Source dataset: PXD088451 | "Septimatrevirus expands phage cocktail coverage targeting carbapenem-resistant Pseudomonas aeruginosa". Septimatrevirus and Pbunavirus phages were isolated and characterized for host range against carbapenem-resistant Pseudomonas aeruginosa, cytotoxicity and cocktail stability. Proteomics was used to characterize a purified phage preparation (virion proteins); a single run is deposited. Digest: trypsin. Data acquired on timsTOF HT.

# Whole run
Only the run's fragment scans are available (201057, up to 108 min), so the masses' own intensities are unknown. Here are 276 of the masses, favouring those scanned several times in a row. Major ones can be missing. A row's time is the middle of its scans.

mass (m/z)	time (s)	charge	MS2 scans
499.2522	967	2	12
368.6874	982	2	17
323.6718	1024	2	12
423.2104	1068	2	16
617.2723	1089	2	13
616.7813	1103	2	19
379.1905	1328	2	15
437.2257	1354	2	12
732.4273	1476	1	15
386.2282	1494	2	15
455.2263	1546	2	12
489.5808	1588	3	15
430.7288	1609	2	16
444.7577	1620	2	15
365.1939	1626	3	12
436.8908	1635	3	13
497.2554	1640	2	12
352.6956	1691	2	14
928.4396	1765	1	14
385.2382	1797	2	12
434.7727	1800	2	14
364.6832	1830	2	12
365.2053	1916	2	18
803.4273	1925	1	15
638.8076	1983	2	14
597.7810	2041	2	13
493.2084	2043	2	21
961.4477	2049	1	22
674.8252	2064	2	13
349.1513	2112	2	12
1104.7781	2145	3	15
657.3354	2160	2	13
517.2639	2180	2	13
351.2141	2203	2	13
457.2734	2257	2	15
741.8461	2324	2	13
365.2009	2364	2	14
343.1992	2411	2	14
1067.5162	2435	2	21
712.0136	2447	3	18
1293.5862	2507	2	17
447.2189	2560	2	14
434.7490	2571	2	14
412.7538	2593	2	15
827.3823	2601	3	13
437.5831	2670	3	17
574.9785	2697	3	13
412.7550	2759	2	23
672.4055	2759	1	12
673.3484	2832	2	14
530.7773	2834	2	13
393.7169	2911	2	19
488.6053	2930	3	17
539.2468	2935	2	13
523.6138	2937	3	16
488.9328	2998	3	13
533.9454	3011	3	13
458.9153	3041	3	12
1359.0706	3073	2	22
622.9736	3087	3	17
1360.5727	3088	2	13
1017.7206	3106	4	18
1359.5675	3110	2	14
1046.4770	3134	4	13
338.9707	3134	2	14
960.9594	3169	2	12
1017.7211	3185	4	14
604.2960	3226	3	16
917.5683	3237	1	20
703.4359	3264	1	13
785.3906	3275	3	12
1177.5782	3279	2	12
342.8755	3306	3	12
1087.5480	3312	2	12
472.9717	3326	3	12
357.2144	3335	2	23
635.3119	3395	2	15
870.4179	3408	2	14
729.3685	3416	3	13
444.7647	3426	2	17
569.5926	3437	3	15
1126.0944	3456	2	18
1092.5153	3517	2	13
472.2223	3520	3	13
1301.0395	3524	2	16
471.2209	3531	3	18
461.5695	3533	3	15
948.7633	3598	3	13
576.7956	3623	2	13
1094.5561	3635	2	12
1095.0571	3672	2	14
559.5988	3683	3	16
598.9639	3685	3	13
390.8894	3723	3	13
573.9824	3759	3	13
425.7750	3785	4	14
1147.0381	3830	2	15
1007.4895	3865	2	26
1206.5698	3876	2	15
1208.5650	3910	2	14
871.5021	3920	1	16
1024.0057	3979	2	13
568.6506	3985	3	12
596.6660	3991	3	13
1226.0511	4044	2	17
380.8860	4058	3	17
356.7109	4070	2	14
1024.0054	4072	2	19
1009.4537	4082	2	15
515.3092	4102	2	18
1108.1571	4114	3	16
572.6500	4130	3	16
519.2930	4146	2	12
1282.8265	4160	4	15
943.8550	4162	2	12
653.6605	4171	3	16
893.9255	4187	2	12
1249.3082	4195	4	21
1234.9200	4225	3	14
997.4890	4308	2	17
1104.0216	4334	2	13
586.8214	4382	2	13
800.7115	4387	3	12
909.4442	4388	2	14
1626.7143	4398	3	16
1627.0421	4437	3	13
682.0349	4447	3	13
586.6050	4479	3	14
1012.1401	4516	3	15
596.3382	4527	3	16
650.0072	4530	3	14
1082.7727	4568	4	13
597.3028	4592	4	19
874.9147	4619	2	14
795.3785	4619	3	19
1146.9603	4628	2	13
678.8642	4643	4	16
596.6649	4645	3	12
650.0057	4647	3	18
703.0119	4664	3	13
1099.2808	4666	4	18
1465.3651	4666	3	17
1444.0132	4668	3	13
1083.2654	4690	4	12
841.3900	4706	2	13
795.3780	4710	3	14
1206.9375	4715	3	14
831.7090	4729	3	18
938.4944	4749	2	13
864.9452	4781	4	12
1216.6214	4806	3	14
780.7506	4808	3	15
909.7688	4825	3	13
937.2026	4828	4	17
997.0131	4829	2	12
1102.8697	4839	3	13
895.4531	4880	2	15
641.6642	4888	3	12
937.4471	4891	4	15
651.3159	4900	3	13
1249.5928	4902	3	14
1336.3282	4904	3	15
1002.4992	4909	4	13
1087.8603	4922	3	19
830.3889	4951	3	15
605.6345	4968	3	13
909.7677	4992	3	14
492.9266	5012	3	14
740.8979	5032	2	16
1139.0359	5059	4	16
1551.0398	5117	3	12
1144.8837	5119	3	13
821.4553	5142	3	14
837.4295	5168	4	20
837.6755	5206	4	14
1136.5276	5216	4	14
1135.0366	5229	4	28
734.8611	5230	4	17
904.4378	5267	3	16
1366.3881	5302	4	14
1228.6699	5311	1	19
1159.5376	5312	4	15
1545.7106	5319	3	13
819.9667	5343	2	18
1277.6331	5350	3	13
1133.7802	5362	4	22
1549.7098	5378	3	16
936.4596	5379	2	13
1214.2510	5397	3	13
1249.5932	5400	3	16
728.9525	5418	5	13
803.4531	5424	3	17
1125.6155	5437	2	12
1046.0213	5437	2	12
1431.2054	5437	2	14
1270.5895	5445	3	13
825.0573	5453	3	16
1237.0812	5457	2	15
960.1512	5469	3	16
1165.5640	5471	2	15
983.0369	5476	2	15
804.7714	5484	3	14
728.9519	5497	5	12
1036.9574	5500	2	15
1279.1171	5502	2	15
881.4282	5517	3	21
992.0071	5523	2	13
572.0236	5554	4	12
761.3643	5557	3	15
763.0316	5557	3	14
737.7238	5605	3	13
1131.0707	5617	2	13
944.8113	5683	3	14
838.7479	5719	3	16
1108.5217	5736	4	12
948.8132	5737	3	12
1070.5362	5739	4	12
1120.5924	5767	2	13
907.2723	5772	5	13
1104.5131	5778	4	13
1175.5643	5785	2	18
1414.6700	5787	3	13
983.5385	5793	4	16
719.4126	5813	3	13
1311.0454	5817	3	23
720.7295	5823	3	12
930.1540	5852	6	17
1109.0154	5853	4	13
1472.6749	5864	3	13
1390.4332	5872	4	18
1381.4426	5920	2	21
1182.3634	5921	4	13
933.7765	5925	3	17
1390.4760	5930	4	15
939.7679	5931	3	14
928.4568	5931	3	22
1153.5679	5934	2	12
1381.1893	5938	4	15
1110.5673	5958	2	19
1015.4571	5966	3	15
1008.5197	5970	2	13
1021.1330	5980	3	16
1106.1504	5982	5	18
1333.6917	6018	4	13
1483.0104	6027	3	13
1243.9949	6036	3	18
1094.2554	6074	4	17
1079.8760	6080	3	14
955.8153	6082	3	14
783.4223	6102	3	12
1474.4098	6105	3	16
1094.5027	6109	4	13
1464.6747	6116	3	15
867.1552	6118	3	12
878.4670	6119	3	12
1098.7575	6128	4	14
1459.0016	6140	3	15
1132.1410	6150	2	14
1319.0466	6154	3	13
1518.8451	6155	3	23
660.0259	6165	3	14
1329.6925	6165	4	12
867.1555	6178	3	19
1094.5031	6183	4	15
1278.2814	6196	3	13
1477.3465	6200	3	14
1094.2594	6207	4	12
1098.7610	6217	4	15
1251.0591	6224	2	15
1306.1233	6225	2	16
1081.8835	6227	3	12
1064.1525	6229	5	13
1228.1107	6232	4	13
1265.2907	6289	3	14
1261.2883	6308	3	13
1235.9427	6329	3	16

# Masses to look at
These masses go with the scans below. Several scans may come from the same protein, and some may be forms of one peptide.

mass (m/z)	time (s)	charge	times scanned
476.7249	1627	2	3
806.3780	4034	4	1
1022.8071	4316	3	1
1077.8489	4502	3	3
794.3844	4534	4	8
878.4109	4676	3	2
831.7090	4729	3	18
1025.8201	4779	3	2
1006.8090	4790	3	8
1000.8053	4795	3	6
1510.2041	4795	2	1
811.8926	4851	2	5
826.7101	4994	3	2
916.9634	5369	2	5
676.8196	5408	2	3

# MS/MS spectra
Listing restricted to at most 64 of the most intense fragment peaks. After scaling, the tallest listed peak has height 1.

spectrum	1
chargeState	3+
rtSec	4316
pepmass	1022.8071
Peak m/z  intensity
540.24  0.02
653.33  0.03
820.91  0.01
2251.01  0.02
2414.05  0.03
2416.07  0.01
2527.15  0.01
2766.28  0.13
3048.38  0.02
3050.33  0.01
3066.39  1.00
Peaks accounted for: 2251.01: y19; 2414.05: y20 +Y; 2527.15: y21 +I; 2766.28: y24 +PAA; 540.24: b7; 653.33: b8 +I; 3066.39: precursor
Putative peptide: GGGEPAAIYFDNSQTGW(+31.99)YLGM(+15.99)DKDGQLK [very low]

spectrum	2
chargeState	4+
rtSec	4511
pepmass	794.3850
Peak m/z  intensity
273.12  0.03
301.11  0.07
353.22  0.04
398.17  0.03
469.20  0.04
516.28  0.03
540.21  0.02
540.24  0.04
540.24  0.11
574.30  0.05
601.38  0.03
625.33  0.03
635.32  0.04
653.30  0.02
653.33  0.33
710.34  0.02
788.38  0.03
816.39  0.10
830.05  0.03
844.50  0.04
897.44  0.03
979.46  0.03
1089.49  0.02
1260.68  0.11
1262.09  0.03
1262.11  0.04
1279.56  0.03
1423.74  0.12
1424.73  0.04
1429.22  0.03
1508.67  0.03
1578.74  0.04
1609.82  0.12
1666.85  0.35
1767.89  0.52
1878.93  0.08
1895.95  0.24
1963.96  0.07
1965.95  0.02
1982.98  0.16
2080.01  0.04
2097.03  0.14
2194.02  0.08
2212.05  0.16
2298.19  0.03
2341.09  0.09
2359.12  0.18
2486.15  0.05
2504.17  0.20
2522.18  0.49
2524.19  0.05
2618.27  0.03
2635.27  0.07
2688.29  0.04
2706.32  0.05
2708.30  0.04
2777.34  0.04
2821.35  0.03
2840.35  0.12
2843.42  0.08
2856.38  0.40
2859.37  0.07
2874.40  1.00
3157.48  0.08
Peaks accounted for: 601.38: y5; 844.50: y7 +KD; 574.30: y10^2+ +GMD; 1260.68: y11 +L; 1423.74: y12 +Y; 1609.82: y13 +W; 1666.85: y14 +G; 1767.89: y15 +T; 1895.95: y16 +Q; 1982.98: y17 +S; 2097.03: y18 +N; 2212.05: y19 +D; 2359.12: y20 +F; 2522.18: y21 +Y; 2635.27: y22 +I; 2706.32: y23 +A; 2777.34: y24 +A; 2874.40: y25 +P; 301.11: b4; 398.17: b5 +P; 469.20: b6 +A; 540.24: b7 +A; 653.33: b8 +I; 816.39: b9 +Y; 1279.56: b13; 1508.67: b15 +QT; 1878.93: y16-NH3; 1965.95: y17-NH3; 2080.01: y18-NH3; 2194.02: y19-H2O; 2504.17: y21-H2O; 2688.29: y23-H2O; 2856.38: y25-H2O; 635.32: b8-H2O; 273.12: a4; 353.22: internal-PAAI
Putative peptide: GGGEPAAIYFDNSQTGWYLGMDKDGQLKR [very high]

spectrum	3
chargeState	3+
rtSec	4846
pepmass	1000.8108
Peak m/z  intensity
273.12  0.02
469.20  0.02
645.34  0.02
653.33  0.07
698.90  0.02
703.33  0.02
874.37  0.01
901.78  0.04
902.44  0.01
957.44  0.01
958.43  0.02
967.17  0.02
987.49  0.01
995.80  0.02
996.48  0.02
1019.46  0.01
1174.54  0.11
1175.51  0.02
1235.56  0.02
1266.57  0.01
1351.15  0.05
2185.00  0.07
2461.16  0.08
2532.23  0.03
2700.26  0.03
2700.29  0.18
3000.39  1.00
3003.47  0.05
Peaks accounted for: 1019.46: y18^2+; 2185.00: y19 +F; 1174.54: y20^2+ +Y; 2461.16: y21 +I; 2532.23: y22 +A; 1266.57: y22^2+; 2700.29: y24 +PA; 469.20: b6; 653.33: b8 +AI; 1175.51: b12-NH3; 3000.39: precursor
Putative peptide: GGGEPAAIYFDNSQT(-18.01)GWYLGMDKDGQLK [very low]; or GGGEPAAIYFDNSQTGWYLGMD(-18.01)KDGQLK [very low]; or GGGEPAAIYFDNSQTGWYLGMDKD(-18.01)GQLK [very low]; or GGGEPAAIYFDNS(-18.01)QTGWYLGMDKDGQLK [very low]

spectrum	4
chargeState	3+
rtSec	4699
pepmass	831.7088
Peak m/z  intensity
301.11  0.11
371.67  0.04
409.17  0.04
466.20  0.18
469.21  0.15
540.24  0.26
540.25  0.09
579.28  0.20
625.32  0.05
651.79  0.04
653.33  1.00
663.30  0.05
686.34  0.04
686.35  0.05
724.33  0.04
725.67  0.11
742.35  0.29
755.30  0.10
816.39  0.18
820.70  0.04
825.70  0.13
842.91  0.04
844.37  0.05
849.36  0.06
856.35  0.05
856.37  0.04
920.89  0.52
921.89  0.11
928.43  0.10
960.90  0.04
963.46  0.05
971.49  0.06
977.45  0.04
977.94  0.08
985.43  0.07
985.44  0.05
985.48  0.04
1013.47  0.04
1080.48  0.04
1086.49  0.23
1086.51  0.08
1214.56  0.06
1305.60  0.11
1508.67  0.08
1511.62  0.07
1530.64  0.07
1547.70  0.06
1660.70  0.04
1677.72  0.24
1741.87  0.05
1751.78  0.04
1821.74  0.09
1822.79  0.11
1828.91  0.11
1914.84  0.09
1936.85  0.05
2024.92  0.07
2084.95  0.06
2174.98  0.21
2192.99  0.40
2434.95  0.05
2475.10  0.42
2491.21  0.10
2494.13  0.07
Relative to scan 2, the neutral mass is about 681.41 Da lighter. Recurring here: scan 2's b4, b6, b7, b8, b9 and b15. Shifted by that mass: that scan's y12 to 742.35 (y6 here), y13 to 928.43 (y7 here), y14 to 985.44 (y8 here), y15 to 1086.49 (y9 here), y16 to 1214.56 (y10 here).
Peaks accounted for: 409.17: y3 +M(+15.99)DK; 466.20: y4 +G; 579.28: y5 +L; 742.35: y6 +Y; 371.67: y6^2+; 928.43: y7 +W; 985.44: y8 +G; 1086.49: y9 +T; 1214.56: y10 +Q; 1530.64: y13 +DNS; 1677.72: y14 +F; 920.89: y15^2+ +Y; 977.45: y16^2+ +I; 2024.92: y17 +A; 2192.99: y19 +PA; 301.11: b4; 469.21: b6 +PA; 540.24: b7 +A; 653.33: b8 +I; 816.39: b9 +Y; 963.46: b10 +F; 1508.67: b15; 1751.78: b17 +GW; 1914.84: b18 +Y; 2084.95: b20 +LG; 724.33: y6-H2O; 1660.70: y14-NH3; 1822.79: y15-H2O; 1936.85: y16-NH3; 2174.98: y19-H2O; 1547.70: b16-H2O; 825.70: precursor-H2O^3+
Putative peptide: GGGEPAAIYFDNSQTGWYLGM(+15.99)DK [very high]

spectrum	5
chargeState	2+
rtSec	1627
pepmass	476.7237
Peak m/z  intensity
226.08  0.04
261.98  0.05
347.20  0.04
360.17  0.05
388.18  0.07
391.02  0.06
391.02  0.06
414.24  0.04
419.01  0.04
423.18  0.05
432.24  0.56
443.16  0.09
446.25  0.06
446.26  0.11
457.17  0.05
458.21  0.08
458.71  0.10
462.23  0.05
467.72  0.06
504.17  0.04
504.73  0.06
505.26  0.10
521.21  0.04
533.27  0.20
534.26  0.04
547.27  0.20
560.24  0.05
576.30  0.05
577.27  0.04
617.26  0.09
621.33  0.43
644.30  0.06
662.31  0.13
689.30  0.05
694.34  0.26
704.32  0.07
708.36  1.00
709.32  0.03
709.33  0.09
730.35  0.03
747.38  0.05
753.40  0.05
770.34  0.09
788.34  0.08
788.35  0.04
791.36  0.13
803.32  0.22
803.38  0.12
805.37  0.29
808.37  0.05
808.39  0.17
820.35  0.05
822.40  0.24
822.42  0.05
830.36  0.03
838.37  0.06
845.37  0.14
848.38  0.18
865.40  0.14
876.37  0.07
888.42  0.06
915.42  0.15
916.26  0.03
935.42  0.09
Peaks accounted for: 432.24: y4; 547.27: y5 +D; 694.34: y6 +F; 808.39: y7 +N; 865.40: y8 +G; 521.21: b5; 414.24: y4-H2O; 791.36: y7-NH3; 848.38: y8-NH3; 504.17: b5-NH3; 467.72: precursor-H2O^2+
Putative peptide: SGNFDP(+15.99)ATK [moderate]

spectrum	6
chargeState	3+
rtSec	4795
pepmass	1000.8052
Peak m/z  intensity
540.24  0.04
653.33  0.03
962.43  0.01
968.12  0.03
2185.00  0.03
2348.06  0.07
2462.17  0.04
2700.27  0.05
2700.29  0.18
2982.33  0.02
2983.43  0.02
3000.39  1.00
Peaks accounted for: 2185.00: y19; 2348.06: y20 +Y; 2700.27: y24; 540.24: b7; 653.33: b8 +I; 3000.39: precursor
Putative peptide: GGGEPAAIYFDNSQT(-18.01)GWYLGMDKDGQLK [very low]; or GGGEPAAIYFD(-18.01)NSQTGWYLGMDKDGQLK [very low]; or GGGEPAAIYFDNSQTGWYLGMD(-18.01)KDGQLK [very low]; or GGGEPAAIYFDNSQTGWYLGMDKD(-18.01)GQLK [very low]

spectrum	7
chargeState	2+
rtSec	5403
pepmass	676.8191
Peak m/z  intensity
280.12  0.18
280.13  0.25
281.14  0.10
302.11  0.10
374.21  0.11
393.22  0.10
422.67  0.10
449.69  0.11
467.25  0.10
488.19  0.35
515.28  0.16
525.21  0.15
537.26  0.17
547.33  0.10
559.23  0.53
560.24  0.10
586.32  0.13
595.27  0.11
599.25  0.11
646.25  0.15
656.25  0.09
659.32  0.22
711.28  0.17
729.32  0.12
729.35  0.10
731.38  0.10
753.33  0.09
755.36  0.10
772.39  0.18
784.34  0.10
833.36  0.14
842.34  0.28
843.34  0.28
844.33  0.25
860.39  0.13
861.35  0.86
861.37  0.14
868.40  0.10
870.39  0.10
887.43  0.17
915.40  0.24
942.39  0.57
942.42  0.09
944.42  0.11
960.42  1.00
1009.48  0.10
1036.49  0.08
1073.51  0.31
Peaks accounted for: 280.13: y2 +FN; 393.22: y3 +I; 488.19: b3 +WDW; 559.23: b4 +A; 646.25: b5 +S; 861.35: b7 +TN; 960.42: b8 +V; 1073.51: b9 +I; 843.34: b7-H2O; 844.33: b7-NH3; 942.42: b8-H2O; 833.36: a7
Putative peptide: WDWASTNVIFN [very high]

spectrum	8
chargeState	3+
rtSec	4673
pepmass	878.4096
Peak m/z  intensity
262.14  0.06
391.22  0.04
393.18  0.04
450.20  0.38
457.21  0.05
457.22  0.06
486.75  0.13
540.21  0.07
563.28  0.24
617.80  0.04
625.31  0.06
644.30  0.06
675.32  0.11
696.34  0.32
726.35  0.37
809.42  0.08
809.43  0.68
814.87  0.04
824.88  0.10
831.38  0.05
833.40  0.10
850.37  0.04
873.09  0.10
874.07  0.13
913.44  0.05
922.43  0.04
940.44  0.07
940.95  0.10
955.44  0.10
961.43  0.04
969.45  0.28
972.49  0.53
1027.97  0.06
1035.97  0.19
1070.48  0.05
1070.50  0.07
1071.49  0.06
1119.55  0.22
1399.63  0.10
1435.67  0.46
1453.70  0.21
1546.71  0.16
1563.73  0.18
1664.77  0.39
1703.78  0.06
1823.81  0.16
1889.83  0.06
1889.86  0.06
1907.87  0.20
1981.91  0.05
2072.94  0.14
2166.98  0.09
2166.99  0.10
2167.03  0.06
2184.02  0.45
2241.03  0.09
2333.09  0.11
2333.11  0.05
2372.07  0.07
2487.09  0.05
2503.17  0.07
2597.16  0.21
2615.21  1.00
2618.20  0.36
Peaks accounted for: 262.14: y2 +DK; 393.18: y3 +M; 450.20: y4 +G; 563.28: y5 +L; 726.35: y6 +Y; 969.45: y8 +GW; 1070.50: y9 +T; 1399.63: y12 +NSQ; 457.22: b5; 625.31: b7 +PA; 696.34: b8 +A; 809.43: b9 +I; 972.49: b10 +Y; 486.75: b10^2+; 1119.55: b11 +F; 617.80: b12^2+ +D; 1435.67: b14 +NS; 1563.73: b15 +Q; 1664.77: b16 +T; 1907.87: b18 +GW; 1035.97: b19^2+ +Y; 2184.02: b20 +L; 2241.03: b21 +G; 2372.07: b22 +M; 2487.09: b23 +D; 1546.71: b15-NH3; 1703.78: b17-H2O; 1889.86: b18-H2O; 2166.99: b20-NH3; 540.21: internal-YFDN
Putative peptide: RGGGEPAAIYFDNSQTGWYLGMDK [very high]

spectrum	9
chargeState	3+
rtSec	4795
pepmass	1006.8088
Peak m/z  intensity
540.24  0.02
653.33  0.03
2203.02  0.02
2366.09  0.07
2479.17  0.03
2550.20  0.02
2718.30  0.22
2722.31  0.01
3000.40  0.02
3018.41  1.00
Against scan 2, the neutral mass is about 156.11 Da lighter. The peaks in common include that scan's b7 and b8. Moved by the same mass: scan 2's y20 to 2203.02 (y19 here), y21 to 2366.09 (y20 here), y22 to 2479.17 (y21 here), y23 to 2550.20 (y22 here), y25 to 2718.30 (y24 here).
Peaks accounted for: 2203.02: y19; 2366.09: y20 +Y; 2479.17: y21 +I; 2550.20: y22 +A; 2718.30: y24 +PA; 540.24: b7; 653.33: b8 +I; 3018.41: precursor
Putative peptide: GGGEPAAIYFDNSQTGWYLGMDKDGQLK [low]

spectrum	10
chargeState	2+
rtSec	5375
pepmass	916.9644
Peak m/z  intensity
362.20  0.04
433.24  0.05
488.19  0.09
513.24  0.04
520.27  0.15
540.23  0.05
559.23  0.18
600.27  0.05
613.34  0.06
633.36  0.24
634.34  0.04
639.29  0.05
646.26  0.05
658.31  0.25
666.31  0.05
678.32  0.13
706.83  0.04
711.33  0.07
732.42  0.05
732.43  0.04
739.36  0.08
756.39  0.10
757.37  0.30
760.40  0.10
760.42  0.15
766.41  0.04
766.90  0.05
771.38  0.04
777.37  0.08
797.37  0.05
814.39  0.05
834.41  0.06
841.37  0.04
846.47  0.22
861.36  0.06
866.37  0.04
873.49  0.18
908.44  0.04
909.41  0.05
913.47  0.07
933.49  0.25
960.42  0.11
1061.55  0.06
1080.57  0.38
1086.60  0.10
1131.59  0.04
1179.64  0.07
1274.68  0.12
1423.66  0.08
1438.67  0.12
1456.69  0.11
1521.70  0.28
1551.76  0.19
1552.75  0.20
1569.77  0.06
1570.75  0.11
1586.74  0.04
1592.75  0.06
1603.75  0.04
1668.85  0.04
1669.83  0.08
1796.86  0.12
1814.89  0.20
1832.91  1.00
Against scan 7, this peptide measures about 480.29 Da heavier. The peaks in common include that scan's b3, b4, b5, b7 and b8. Shifted by that mass: scan 7's y2 to 760.42 (y6 here), y3 to 873.49 (y7 here).
Peaks accounted for: 613.34: y5; 760.42: y6 +F; 873.49: y7 +I; 1086.60: y9 +NV; 1274.68: y11 +ST; 766.41: y13^2+ +WA; 488.19: b3 +WDW; 559.23: b4 +A; 646.26: b5 +S; 861.36: b7 +TN; 960.42: b8 +V; 1586.74: b13-H2O; 908.44: precursor-NH3^2+; 1832.91: precursor; 766.90: y13^2+ iso1
Putative peptide: WDWASTNVIFNNRPL [very high]

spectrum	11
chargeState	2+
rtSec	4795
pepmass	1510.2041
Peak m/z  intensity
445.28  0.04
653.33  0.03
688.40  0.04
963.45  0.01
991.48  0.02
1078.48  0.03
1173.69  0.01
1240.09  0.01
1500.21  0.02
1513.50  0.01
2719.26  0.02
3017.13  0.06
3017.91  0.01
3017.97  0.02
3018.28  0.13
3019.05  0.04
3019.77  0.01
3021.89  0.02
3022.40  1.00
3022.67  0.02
Peaks accounted for: 445.28: y4; 688.40: y6 +KD; 991.48: y9 +GMD; 1240.09: y21^2+; 653.33: b8; 963.45: b10 +YF; 1078.48: b11 +D
Putative peptide: GGGEPAAIYFDNSQTGWYLGMDKDGQLK with an M+1 precursor [moderate]; or GGGEPAAIYFDN(+0.98)SQTGWYLGMDKDGQLK [very low]; or GGGEPAAIYFDNSQ(+0.98)TGWYLGMDKDGQLK [very low]

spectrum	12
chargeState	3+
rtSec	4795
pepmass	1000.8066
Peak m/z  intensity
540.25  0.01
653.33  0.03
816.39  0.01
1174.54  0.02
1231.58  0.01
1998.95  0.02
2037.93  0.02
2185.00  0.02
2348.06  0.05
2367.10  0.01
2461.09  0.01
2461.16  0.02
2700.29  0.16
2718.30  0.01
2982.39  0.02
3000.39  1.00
Peaks accounted for: 2037.93: y18; 2185.00: y19 +F; 2348.06: y20 +Y; 1174.54: y20^2+; 2461.16: y21 +I; 2700.29: y24 +PAA; 540.25: b7; 653.33: b8 +I; 816.39: b9 +Y; 3000.39: precursor
Putative peptide: GGGEPAAIYFDNSQT(-18.01)GWYLGMDKDGQLK [very low]; or GGGEPAAIYFD(-18.01)NSQTGWYLGMDKDGQLK [very low]; or GGGEPAAIYFDNSQTGWYLGMD(-18.01)KDGQLK [very low]; or GGGEPAAIYFDNSQTGWYLGMDKD(-18.01)GQLK [very low]

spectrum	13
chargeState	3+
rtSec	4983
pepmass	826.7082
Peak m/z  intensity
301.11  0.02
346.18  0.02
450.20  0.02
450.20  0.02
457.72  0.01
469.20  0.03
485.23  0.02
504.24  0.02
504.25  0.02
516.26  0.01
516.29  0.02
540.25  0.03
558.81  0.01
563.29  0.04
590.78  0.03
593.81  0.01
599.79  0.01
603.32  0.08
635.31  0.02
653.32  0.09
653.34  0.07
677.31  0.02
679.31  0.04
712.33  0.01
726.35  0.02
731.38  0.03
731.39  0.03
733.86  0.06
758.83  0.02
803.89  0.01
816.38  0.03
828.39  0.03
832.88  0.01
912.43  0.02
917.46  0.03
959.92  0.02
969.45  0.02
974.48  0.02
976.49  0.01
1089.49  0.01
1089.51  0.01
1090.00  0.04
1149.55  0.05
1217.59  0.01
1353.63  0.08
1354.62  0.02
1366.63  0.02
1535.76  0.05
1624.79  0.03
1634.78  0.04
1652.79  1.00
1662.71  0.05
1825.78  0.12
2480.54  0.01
Relative to scan 4, this peptide measures about 15.00 Da lighter. Shared peaks include that scan's b4, b6, b7, b8 and b9. Moved by the same mass: scan 4's y14 to 1662.71.
Peaks accounted for: 450.20: y4; 563.29: y5 +L; 726.35: y6 +Y; 912.43: y7 +W; 969.45: y8 +G; 485.23: y8^2+; 599.79: y10^2+ +QT; 1662.71: y14; 1825.78: y15 +Y; 1089.49: y19^2+; 301.11: b4; 469.20: b6 +PA; 540.25: b7 +A; 653.32: b8 +I; 816.38: b9 +Y; 590.78: y10-H2O^2+; 635.31: b8-H2O
Putative peptide: GGGEPAAIYFDN(+0.98)SQTGWYLGMDK [moderate]; or GGGEPAAIYFDNSQ(+0.98)TGWYLGMDK [very low]

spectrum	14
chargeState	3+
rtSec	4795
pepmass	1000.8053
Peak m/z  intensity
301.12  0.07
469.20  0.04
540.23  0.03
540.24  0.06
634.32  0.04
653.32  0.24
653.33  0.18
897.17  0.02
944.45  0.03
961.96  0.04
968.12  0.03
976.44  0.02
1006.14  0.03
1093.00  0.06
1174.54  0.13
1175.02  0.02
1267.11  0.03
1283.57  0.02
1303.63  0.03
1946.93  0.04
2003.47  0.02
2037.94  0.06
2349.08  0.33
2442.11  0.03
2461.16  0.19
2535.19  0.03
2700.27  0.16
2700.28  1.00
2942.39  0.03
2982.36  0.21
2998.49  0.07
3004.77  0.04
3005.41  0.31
Peaks accounted for: 634.32: y11^2+; 961.96: y17^2+; 2037.94: y18 +D; 1093.00: y19^2+ +F; 1174.54: y20^2+ +Y; 2461.16: y21 +I; 2700.27: y24 +PAA; 301.12: b4; 469.20: b6 +PA; 540.24: b7 +A; 653.33: b8 +I
Putative peptide: GGGEPAAIYFDNSQT(-18.01)GWYLGMDKDGQLK [very low]; or GGGEPAAIYFDNS(-18.01)QTGWYLGMDKDGQLK [very low]

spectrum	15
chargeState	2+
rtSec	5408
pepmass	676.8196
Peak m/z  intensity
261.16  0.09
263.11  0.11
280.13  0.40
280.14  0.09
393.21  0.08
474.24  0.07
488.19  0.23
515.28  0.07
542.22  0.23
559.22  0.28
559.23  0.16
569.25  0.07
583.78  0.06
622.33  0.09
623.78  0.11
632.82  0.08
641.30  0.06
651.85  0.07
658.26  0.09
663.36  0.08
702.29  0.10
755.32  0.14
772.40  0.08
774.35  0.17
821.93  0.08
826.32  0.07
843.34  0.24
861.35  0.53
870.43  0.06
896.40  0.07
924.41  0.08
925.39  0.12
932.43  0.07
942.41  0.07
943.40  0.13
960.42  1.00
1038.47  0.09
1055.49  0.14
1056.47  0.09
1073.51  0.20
The same precursor as scan 7 and at about the same time. Recurring here: that scan's b3, b4, b7, b8, b9, y2 and y3.
Peaks accounted for: 280.13: y2 +FN; 393.21: y3 +I; 488.19: b3 +WDW; 559.23: b4 +A; 861.35: b7 +STN; 960.42: b8 +V; 1073.51: b9 +I; 263.11: y2-NH3; 843.34: b7-H2O; 942.41: b8-H2O; 943.40: b8-NH3; 1055.49: b9-H2O; 932.43: a8
Putative peptide: WDWASTNVIFN [very high]

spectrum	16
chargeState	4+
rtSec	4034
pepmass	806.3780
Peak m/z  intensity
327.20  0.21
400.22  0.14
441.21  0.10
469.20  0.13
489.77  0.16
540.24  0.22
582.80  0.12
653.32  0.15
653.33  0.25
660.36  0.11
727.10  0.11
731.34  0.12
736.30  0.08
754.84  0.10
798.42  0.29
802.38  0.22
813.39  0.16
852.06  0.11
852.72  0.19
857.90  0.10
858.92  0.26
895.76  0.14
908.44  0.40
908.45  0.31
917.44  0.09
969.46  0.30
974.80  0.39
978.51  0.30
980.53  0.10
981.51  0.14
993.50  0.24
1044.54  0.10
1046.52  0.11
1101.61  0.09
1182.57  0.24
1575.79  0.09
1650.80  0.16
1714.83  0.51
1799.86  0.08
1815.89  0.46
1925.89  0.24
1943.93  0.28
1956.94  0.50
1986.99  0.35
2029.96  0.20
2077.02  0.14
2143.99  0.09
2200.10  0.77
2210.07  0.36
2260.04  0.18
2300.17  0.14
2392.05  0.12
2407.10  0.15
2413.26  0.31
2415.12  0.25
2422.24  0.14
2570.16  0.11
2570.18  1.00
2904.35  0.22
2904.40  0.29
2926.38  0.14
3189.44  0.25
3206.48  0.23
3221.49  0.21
Peaks accounted for: 1714.83: y14; 857.90: y14^2+; 1815.89: y15 +T; 908.44: y15^2+; 1943.93: y16 +Q; 2260.04: y19 +DNS; 2407.10: y20 +F; 2570.16: y21 +Y; 974.80: y25^3+; 469.20: b6; 540.24: b7 +A; 653.32: b8 +I; 1925.89: y16-H2O; 2904.35: y25-H2O; 441.21: a6
Putative peptide: GGGEPAAIYFDNSQTGW(+31.99)YLGM(+15.99)DKDGQLKR [very low]

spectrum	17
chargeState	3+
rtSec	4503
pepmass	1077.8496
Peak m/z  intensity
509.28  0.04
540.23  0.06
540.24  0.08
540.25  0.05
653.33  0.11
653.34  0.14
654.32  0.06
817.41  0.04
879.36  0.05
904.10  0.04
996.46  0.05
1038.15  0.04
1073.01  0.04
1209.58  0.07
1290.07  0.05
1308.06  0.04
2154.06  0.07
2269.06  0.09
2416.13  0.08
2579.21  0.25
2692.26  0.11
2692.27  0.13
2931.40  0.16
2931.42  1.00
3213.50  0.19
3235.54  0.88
Peaks accounted for: 2154.06: y18; 2269.06: y19 +D; 2416.13: y20 +F; 2579.21: y21 +Y; 2692.27: y22 +I; 2931.42: y25 +PAA; 540.24: b7; 653.33: b8 +I
Putative peptide: GGGEPAAIYFDNSQTGWYLGMDK(+57.02)DGQLKR [very low]; or GGGEPAAIYFDNSQTGWYLGMDKDGQLK(+57.02)R [very low]

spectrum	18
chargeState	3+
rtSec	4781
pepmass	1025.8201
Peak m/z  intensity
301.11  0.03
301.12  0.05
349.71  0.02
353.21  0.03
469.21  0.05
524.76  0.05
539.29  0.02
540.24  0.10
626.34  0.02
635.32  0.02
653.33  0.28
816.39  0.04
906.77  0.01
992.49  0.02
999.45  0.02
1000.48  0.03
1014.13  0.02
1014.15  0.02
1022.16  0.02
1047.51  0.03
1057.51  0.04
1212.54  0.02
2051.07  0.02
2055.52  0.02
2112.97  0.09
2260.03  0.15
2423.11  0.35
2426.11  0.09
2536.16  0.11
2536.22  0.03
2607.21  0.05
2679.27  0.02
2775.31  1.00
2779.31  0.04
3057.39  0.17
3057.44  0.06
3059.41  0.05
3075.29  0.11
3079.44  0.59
Peaks accounted for: 524.76: y9^2+; 2112.97: y18; 2260.03: y19 +F; 2423.11: y20 +Y; 2536.16: y21 +I; 2607.21: y22 +A; 2775.31: y24 +PA; 301.12: b4; 469.21: b6 +PA; 540.24: b7 +A; 653.33: b8 +I; 816.39: b9 +Y; 635.32: b8-H2O
Putative peptide: GGGEPAAIYFDNSQTGWYLGMDK(+57.02)DGQLK [very low]; or GGGEPAAIYFDNSQTGWYLGM(+57.02)DKDGQLK [very low]

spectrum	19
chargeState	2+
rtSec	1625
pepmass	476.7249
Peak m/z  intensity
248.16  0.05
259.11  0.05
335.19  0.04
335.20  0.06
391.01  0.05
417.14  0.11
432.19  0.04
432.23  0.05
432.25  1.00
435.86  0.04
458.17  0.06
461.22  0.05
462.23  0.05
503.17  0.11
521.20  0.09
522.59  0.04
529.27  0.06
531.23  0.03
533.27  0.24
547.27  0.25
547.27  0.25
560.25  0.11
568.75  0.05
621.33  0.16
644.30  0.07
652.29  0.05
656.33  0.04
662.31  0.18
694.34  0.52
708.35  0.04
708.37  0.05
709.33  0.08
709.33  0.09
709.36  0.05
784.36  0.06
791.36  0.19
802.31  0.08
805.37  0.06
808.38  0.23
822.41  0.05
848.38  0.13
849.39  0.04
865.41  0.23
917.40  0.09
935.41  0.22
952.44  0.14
Peaks accounted for: 248.16: y2 +TK; 432.25: y4 +P(+15.99)A; 547.27: y5 +D; 694.34: y6 +F; 808.38: y7 +N; 865.41: y8 +G; 521.20: b5; 529.27: y5-H2O; 791.36: y7-NH3; 848.38: y8-NH3; 952.44: precursor
Putative peptide: SGNFDP(+15.99)ATK [moderate]

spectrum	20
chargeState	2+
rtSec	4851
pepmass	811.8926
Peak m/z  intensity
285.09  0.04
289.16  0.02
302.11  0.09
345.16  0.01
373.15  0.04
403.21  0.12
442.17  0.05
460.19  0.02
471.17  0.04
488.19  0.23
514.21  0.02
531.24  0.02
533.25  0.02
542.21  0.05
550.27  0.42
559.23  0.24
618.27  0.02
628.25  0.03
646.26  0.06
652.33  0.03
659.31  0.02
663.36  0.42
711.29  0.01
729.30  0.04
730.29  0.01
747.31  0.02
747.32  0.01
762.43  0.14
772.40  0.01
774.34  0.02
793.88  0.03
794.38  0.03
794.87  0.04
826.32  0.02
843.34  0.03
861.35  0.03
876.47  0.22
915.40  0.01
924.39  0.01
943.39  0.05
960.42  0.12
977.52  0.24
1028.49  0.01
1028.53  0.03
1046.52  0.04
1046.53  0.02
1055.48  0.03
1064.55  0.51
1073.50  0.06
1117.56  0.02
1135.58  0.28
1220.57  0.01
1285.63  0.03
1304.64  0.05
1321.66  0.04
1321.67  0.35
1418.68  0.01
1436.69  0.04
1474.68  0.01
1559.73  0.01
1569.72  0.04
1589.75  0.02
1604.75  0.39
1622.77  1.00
Against scan 10, this peptide measures about 210.14 Da lighter. Shared peaks include scan 10's b3, b4, b5, b7 and b8. Moved by the same mass: scan 10's y5 to 403.21 (y3 here), y6 to 550.27 (y4 here), y7 to 663.36 (y5 here), y9 to 876.47 (y7 here), y11 to 1064.55 (y9 here).
Peaks accounted for: 289.16: y2 +NR; 403.21: y3 +N; 550.27: y4 +F; 663.36: y5 +I; 762.43: y6 +V; 876.47: y7 +N; 977.52: y8 +T; 1064.55: y9 +S; 1135.58: y10 +A; 1321.67: y11 +W; 1436.69: y12 +D; 302.11: b2 +WD; 488.19: b3 +W; 559.23: b4 +A; 646.26: b5 +S; 747.31: b6 +T; 861.35: b7 +N; 960.42: b8 +V; 1073.50: b9 +I; 1220.57: b10 +F; 533.25: y4-NH3; 1046.53: y9-H2O; 1304.64: y11-NH3; 652.33: y11-H2O^2+; 1418.68: y12-H2O; 628.25: b5-H2O; 729.30: b6-H2O; 843.34: b7-H2O; 943.39: b8-NH3; 531.24: a4; 618.27: a5; 1622.77: precursor; 345.16: internal-WAS; 373.15: internal-DWA; 460.19: internal-DWAS
Putative peptide: WDWASTNVIFNNR [very high]

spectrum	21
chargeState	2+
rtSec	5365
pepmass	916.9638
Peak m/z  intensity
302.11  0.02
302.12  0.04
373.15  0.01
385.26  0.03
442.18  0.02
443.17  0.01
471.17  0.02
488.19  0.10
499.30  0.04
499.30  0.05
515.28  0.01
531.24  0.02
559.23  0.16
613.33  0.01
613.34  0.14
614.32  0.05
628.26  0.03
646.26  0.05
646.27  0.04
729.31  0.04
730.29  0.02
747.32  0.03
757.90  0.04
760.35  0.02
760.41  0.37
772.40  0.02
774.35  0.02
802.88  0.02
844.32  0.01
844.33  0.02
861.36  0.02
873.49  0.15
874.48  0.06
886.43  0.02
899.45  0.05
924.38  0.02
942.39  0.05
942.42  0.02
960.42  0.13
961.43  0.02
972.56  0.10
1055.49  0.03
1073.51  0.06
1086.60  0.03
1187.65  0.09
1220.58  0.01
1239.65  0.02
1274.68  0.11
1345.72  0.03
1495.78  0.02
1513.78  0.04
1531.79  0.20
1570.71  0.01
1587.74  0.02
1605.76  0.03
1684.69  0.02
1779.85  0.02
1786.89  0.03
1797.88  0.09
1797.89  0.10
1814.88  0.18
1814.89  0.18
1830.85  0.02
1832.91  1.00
Same precursor as scan 10 and at about the same time. The peaks in common include scan 10's b5, b7, b8, y5, y6, y7, y9 and y11.
Peaks accounted for: 385.26: y3 +RPL; 499.30: y4 +N; 613.34: y5 +N; 760.41: y6 +F; 873.49: y7 +I; 972.56: y8 +V; 1086.60: y9 +N; 1187.65: y10 +T; 1274.68: y11 +S; 1345.72: y12 +A; 1531.79: y13 +W; 302.11: b2 +WD; 488.19: b3 +W; 559.23: b4 +A; 646.26: b5 +S; 747.32: b6 +T; 861.36: b7 +N; 960.42: b8 +V; 1073.51: b9 +I; 1220.58: b10 +F; 802.88: b13^2+ +NNR; 1513.78: y13-H2O; 757.90: y13-NH3^2+; 628.26: b5-H2O; 729.31: b6-H2O; 844.33: b7-NH3; 1055.49: b9-H2O; 1587.74: b13-NH3; 1832.91: precursor; 373.15: internal-DWA
Putative peptide: WDWASTNVIFNNRPL [very high]

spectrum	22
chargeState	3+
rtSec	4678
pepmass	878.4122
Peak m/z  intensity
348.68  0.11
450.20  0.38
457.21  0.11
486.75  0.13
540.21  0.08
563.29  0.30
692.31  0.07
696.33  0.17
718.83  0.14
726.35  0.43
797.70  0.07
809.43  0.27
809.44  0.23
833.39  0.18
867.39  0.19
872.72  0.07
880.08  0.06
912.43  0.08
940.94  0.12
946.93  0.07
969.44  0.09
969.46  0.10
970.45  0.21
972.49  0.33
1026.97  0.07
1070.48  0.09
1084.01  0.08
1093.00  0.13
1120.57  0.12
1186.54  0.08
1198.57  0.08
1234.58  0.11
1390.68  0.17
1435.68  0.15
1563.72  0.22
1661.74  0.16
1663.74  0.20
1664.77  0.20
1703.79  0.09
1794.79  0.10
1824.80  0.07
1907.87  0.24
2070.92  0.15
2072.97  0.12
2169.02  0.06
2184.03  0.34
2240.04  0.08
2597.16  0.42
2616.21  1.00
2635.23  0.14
Same precursor as scan 8 and at about the same time. The peaks in common include that scan's b15, b16, b18, b20, y4, y5, y6 and y8.
Peaks accounted for: 450.20: y4; 563.29: y5 +L; 726.35: y6 +Y; 912.43: y7 +W; 969.46: y8 +G; 1198.57: y10 +QT; 1661.74: y14; 1824.80: y15 +Y; 969.44: y16^2+ +I; 457.21: b5; 696.33: b8 +PAA; 348.68: b8^2+; 809.43: b9 +I; 972.49: b10 +Y; 486.75: b10^2+; 1234.58: b12 +FD; 1435.68: b14 +NS; 1563.72: b15 +Q; 1664.77: b16 +T; 1907.87: b18 +GW; 2070.92: b19 +Y; 2184.03: b20 +L; 1186.54: b22^2+ +GM; 1703.79: b17-H2O; 1026.97: b19-H2O^2+; 1084.01: b20-NH3^2+; 872.72: precursor-NH3^3+; 540.21: internal-YFDN
Putative peptide: RGGGEPAAIYFDNSQTGWYLGMDK [very high]

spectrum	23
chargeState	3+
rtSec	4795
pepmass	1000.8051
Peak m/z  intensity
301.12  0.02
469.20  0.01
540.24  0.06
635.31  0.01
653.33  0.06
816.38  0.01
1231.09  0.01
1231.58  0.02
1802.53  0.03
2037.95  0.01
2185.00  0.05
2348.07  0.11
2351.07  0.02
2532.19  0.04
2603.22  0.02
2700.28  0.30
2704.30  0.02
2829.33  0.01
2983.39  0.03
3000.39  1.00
Peaks accounted for: 2037.95: y18; 2185.00: y19 +F; 2348.07: y20 +Y; 1231.09: y21^2+ +I; 2532.19: y22 +A; 2603.22: y23 +A; 2700.28: y24 +P; 2829.33: y25 +E; 301.12: b4; 469.20: b6 +PA; 540.24: b7 +A; 653.33: b8 +I; 816.38: b9 +Y; 635.31: b8-H2O; 3000.39: precursor
Putative peptide: GGGEPAAIYFDNSQT(-18.01)GWYLGMDKDGQLK [very low]; or GGGEPAAIYFD(-18.01)NSQTGWYLGMDKDGQLK [very low]; or GGGEPAAIYFDNSQTGWYLGMD(-18.01)KDGQLK [very low]; or GGGEPAAIYFDNSQTGWYLGMDKD(-18.01)GQLK [very low]

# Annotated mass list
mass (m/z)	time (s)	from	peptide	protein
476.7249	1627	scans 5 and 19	SGNFDP(+15.99)ATK (uncertain)	Tail fiber protein (A0AB39AI84), if the peptide is right
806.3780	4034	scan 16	GGGEPAAIYFDNSQTGW(+31.99)YLGM(+15.99)DKDGQLKR (only a guess)	Tail fiber protein (A0AB39AI84), if the peptide is right
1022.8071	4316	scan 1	GGGEPAAIYFDNSQTGW(+31.99)YLGM(+15.99)DKDGQLK (only a guess)	Tail fiber protein (A0AB39AI84), if the peptide is right
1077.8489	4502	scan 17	GGGEPAAIYFDNSQTGWYLGMDK(+57.02)DGQLKR (only a guess)	Tail fiber protein (A0AB39AI84), if the peptide is right
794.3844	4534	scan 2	GGGEPAAIYFDNSQTGWYLGMDKDGQLKR	Tail fiber protein (A0AB39AI84)
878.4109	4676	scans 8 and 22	RGGGEPAAIYFDNSQTGWYLGMDK	Tail fiber protein (A0AB39AI84)
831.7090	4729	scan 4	GGGEPAAIYFDNSQTGWYLGM(+15.99)DK	Tail fiber protein (A0AB39AI84)
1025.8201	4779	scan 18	GGGEPAAIYFDNSQTGWYLGMDK(+57.02)DGQLK (only a guess)	Tail fiber protein (A0AB39AI84), if the peptide is right
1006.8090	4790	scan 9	GGGEPAAIYFDNSQTGWYLGMDKDGQLK (uncertain)	Tail fiber protein (A0AB39AI84), if the peptide is right
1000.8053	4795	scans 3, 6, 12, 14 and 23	GGGEPAAIYFDNSQT(-18.01)GWYLGMDKDGQLK (only a guess)	Tail fiber protein (A0AB39AI84), if the peptide is right
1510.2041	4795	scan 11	GGGEPAAIYFDNSQTGWYLGMDKDGQLK with an M+1 precursor (uncertain)	Tail fiber protein (A0AB39AI84)
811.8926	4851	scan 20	WDWASTNVIFNNR	Tail fiber protein (A0AB39AI84)
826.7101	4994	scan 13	GGGEPAAIYFDN(+0.98)SQTGWYLGMDK (site uncertain)	Tail fiber protein (A0AB39AI84)
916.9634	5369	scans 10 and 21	WDWASTNVIFNNRPL	Tail fiber protein (A0AB39AI84)
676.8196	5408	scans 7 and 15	WDWASTNVIFN	Tail fiber protein (A0AB39AI84)

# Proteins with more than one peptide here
- Scans 2, 4, 7, 8, 10, 11, 13, 15, 20, 21 and 22: 7 peptides of Tail fiber protein (A0AB39AI84, Pseudomonas phage Baskent_P2_ICU). These scans cover residues 512-526 and 591-620 of its 964 residues. Scans 1, 3, 5, 6, 9, 12, 14, 16, 17, 18, 19 and 23 may belong here too.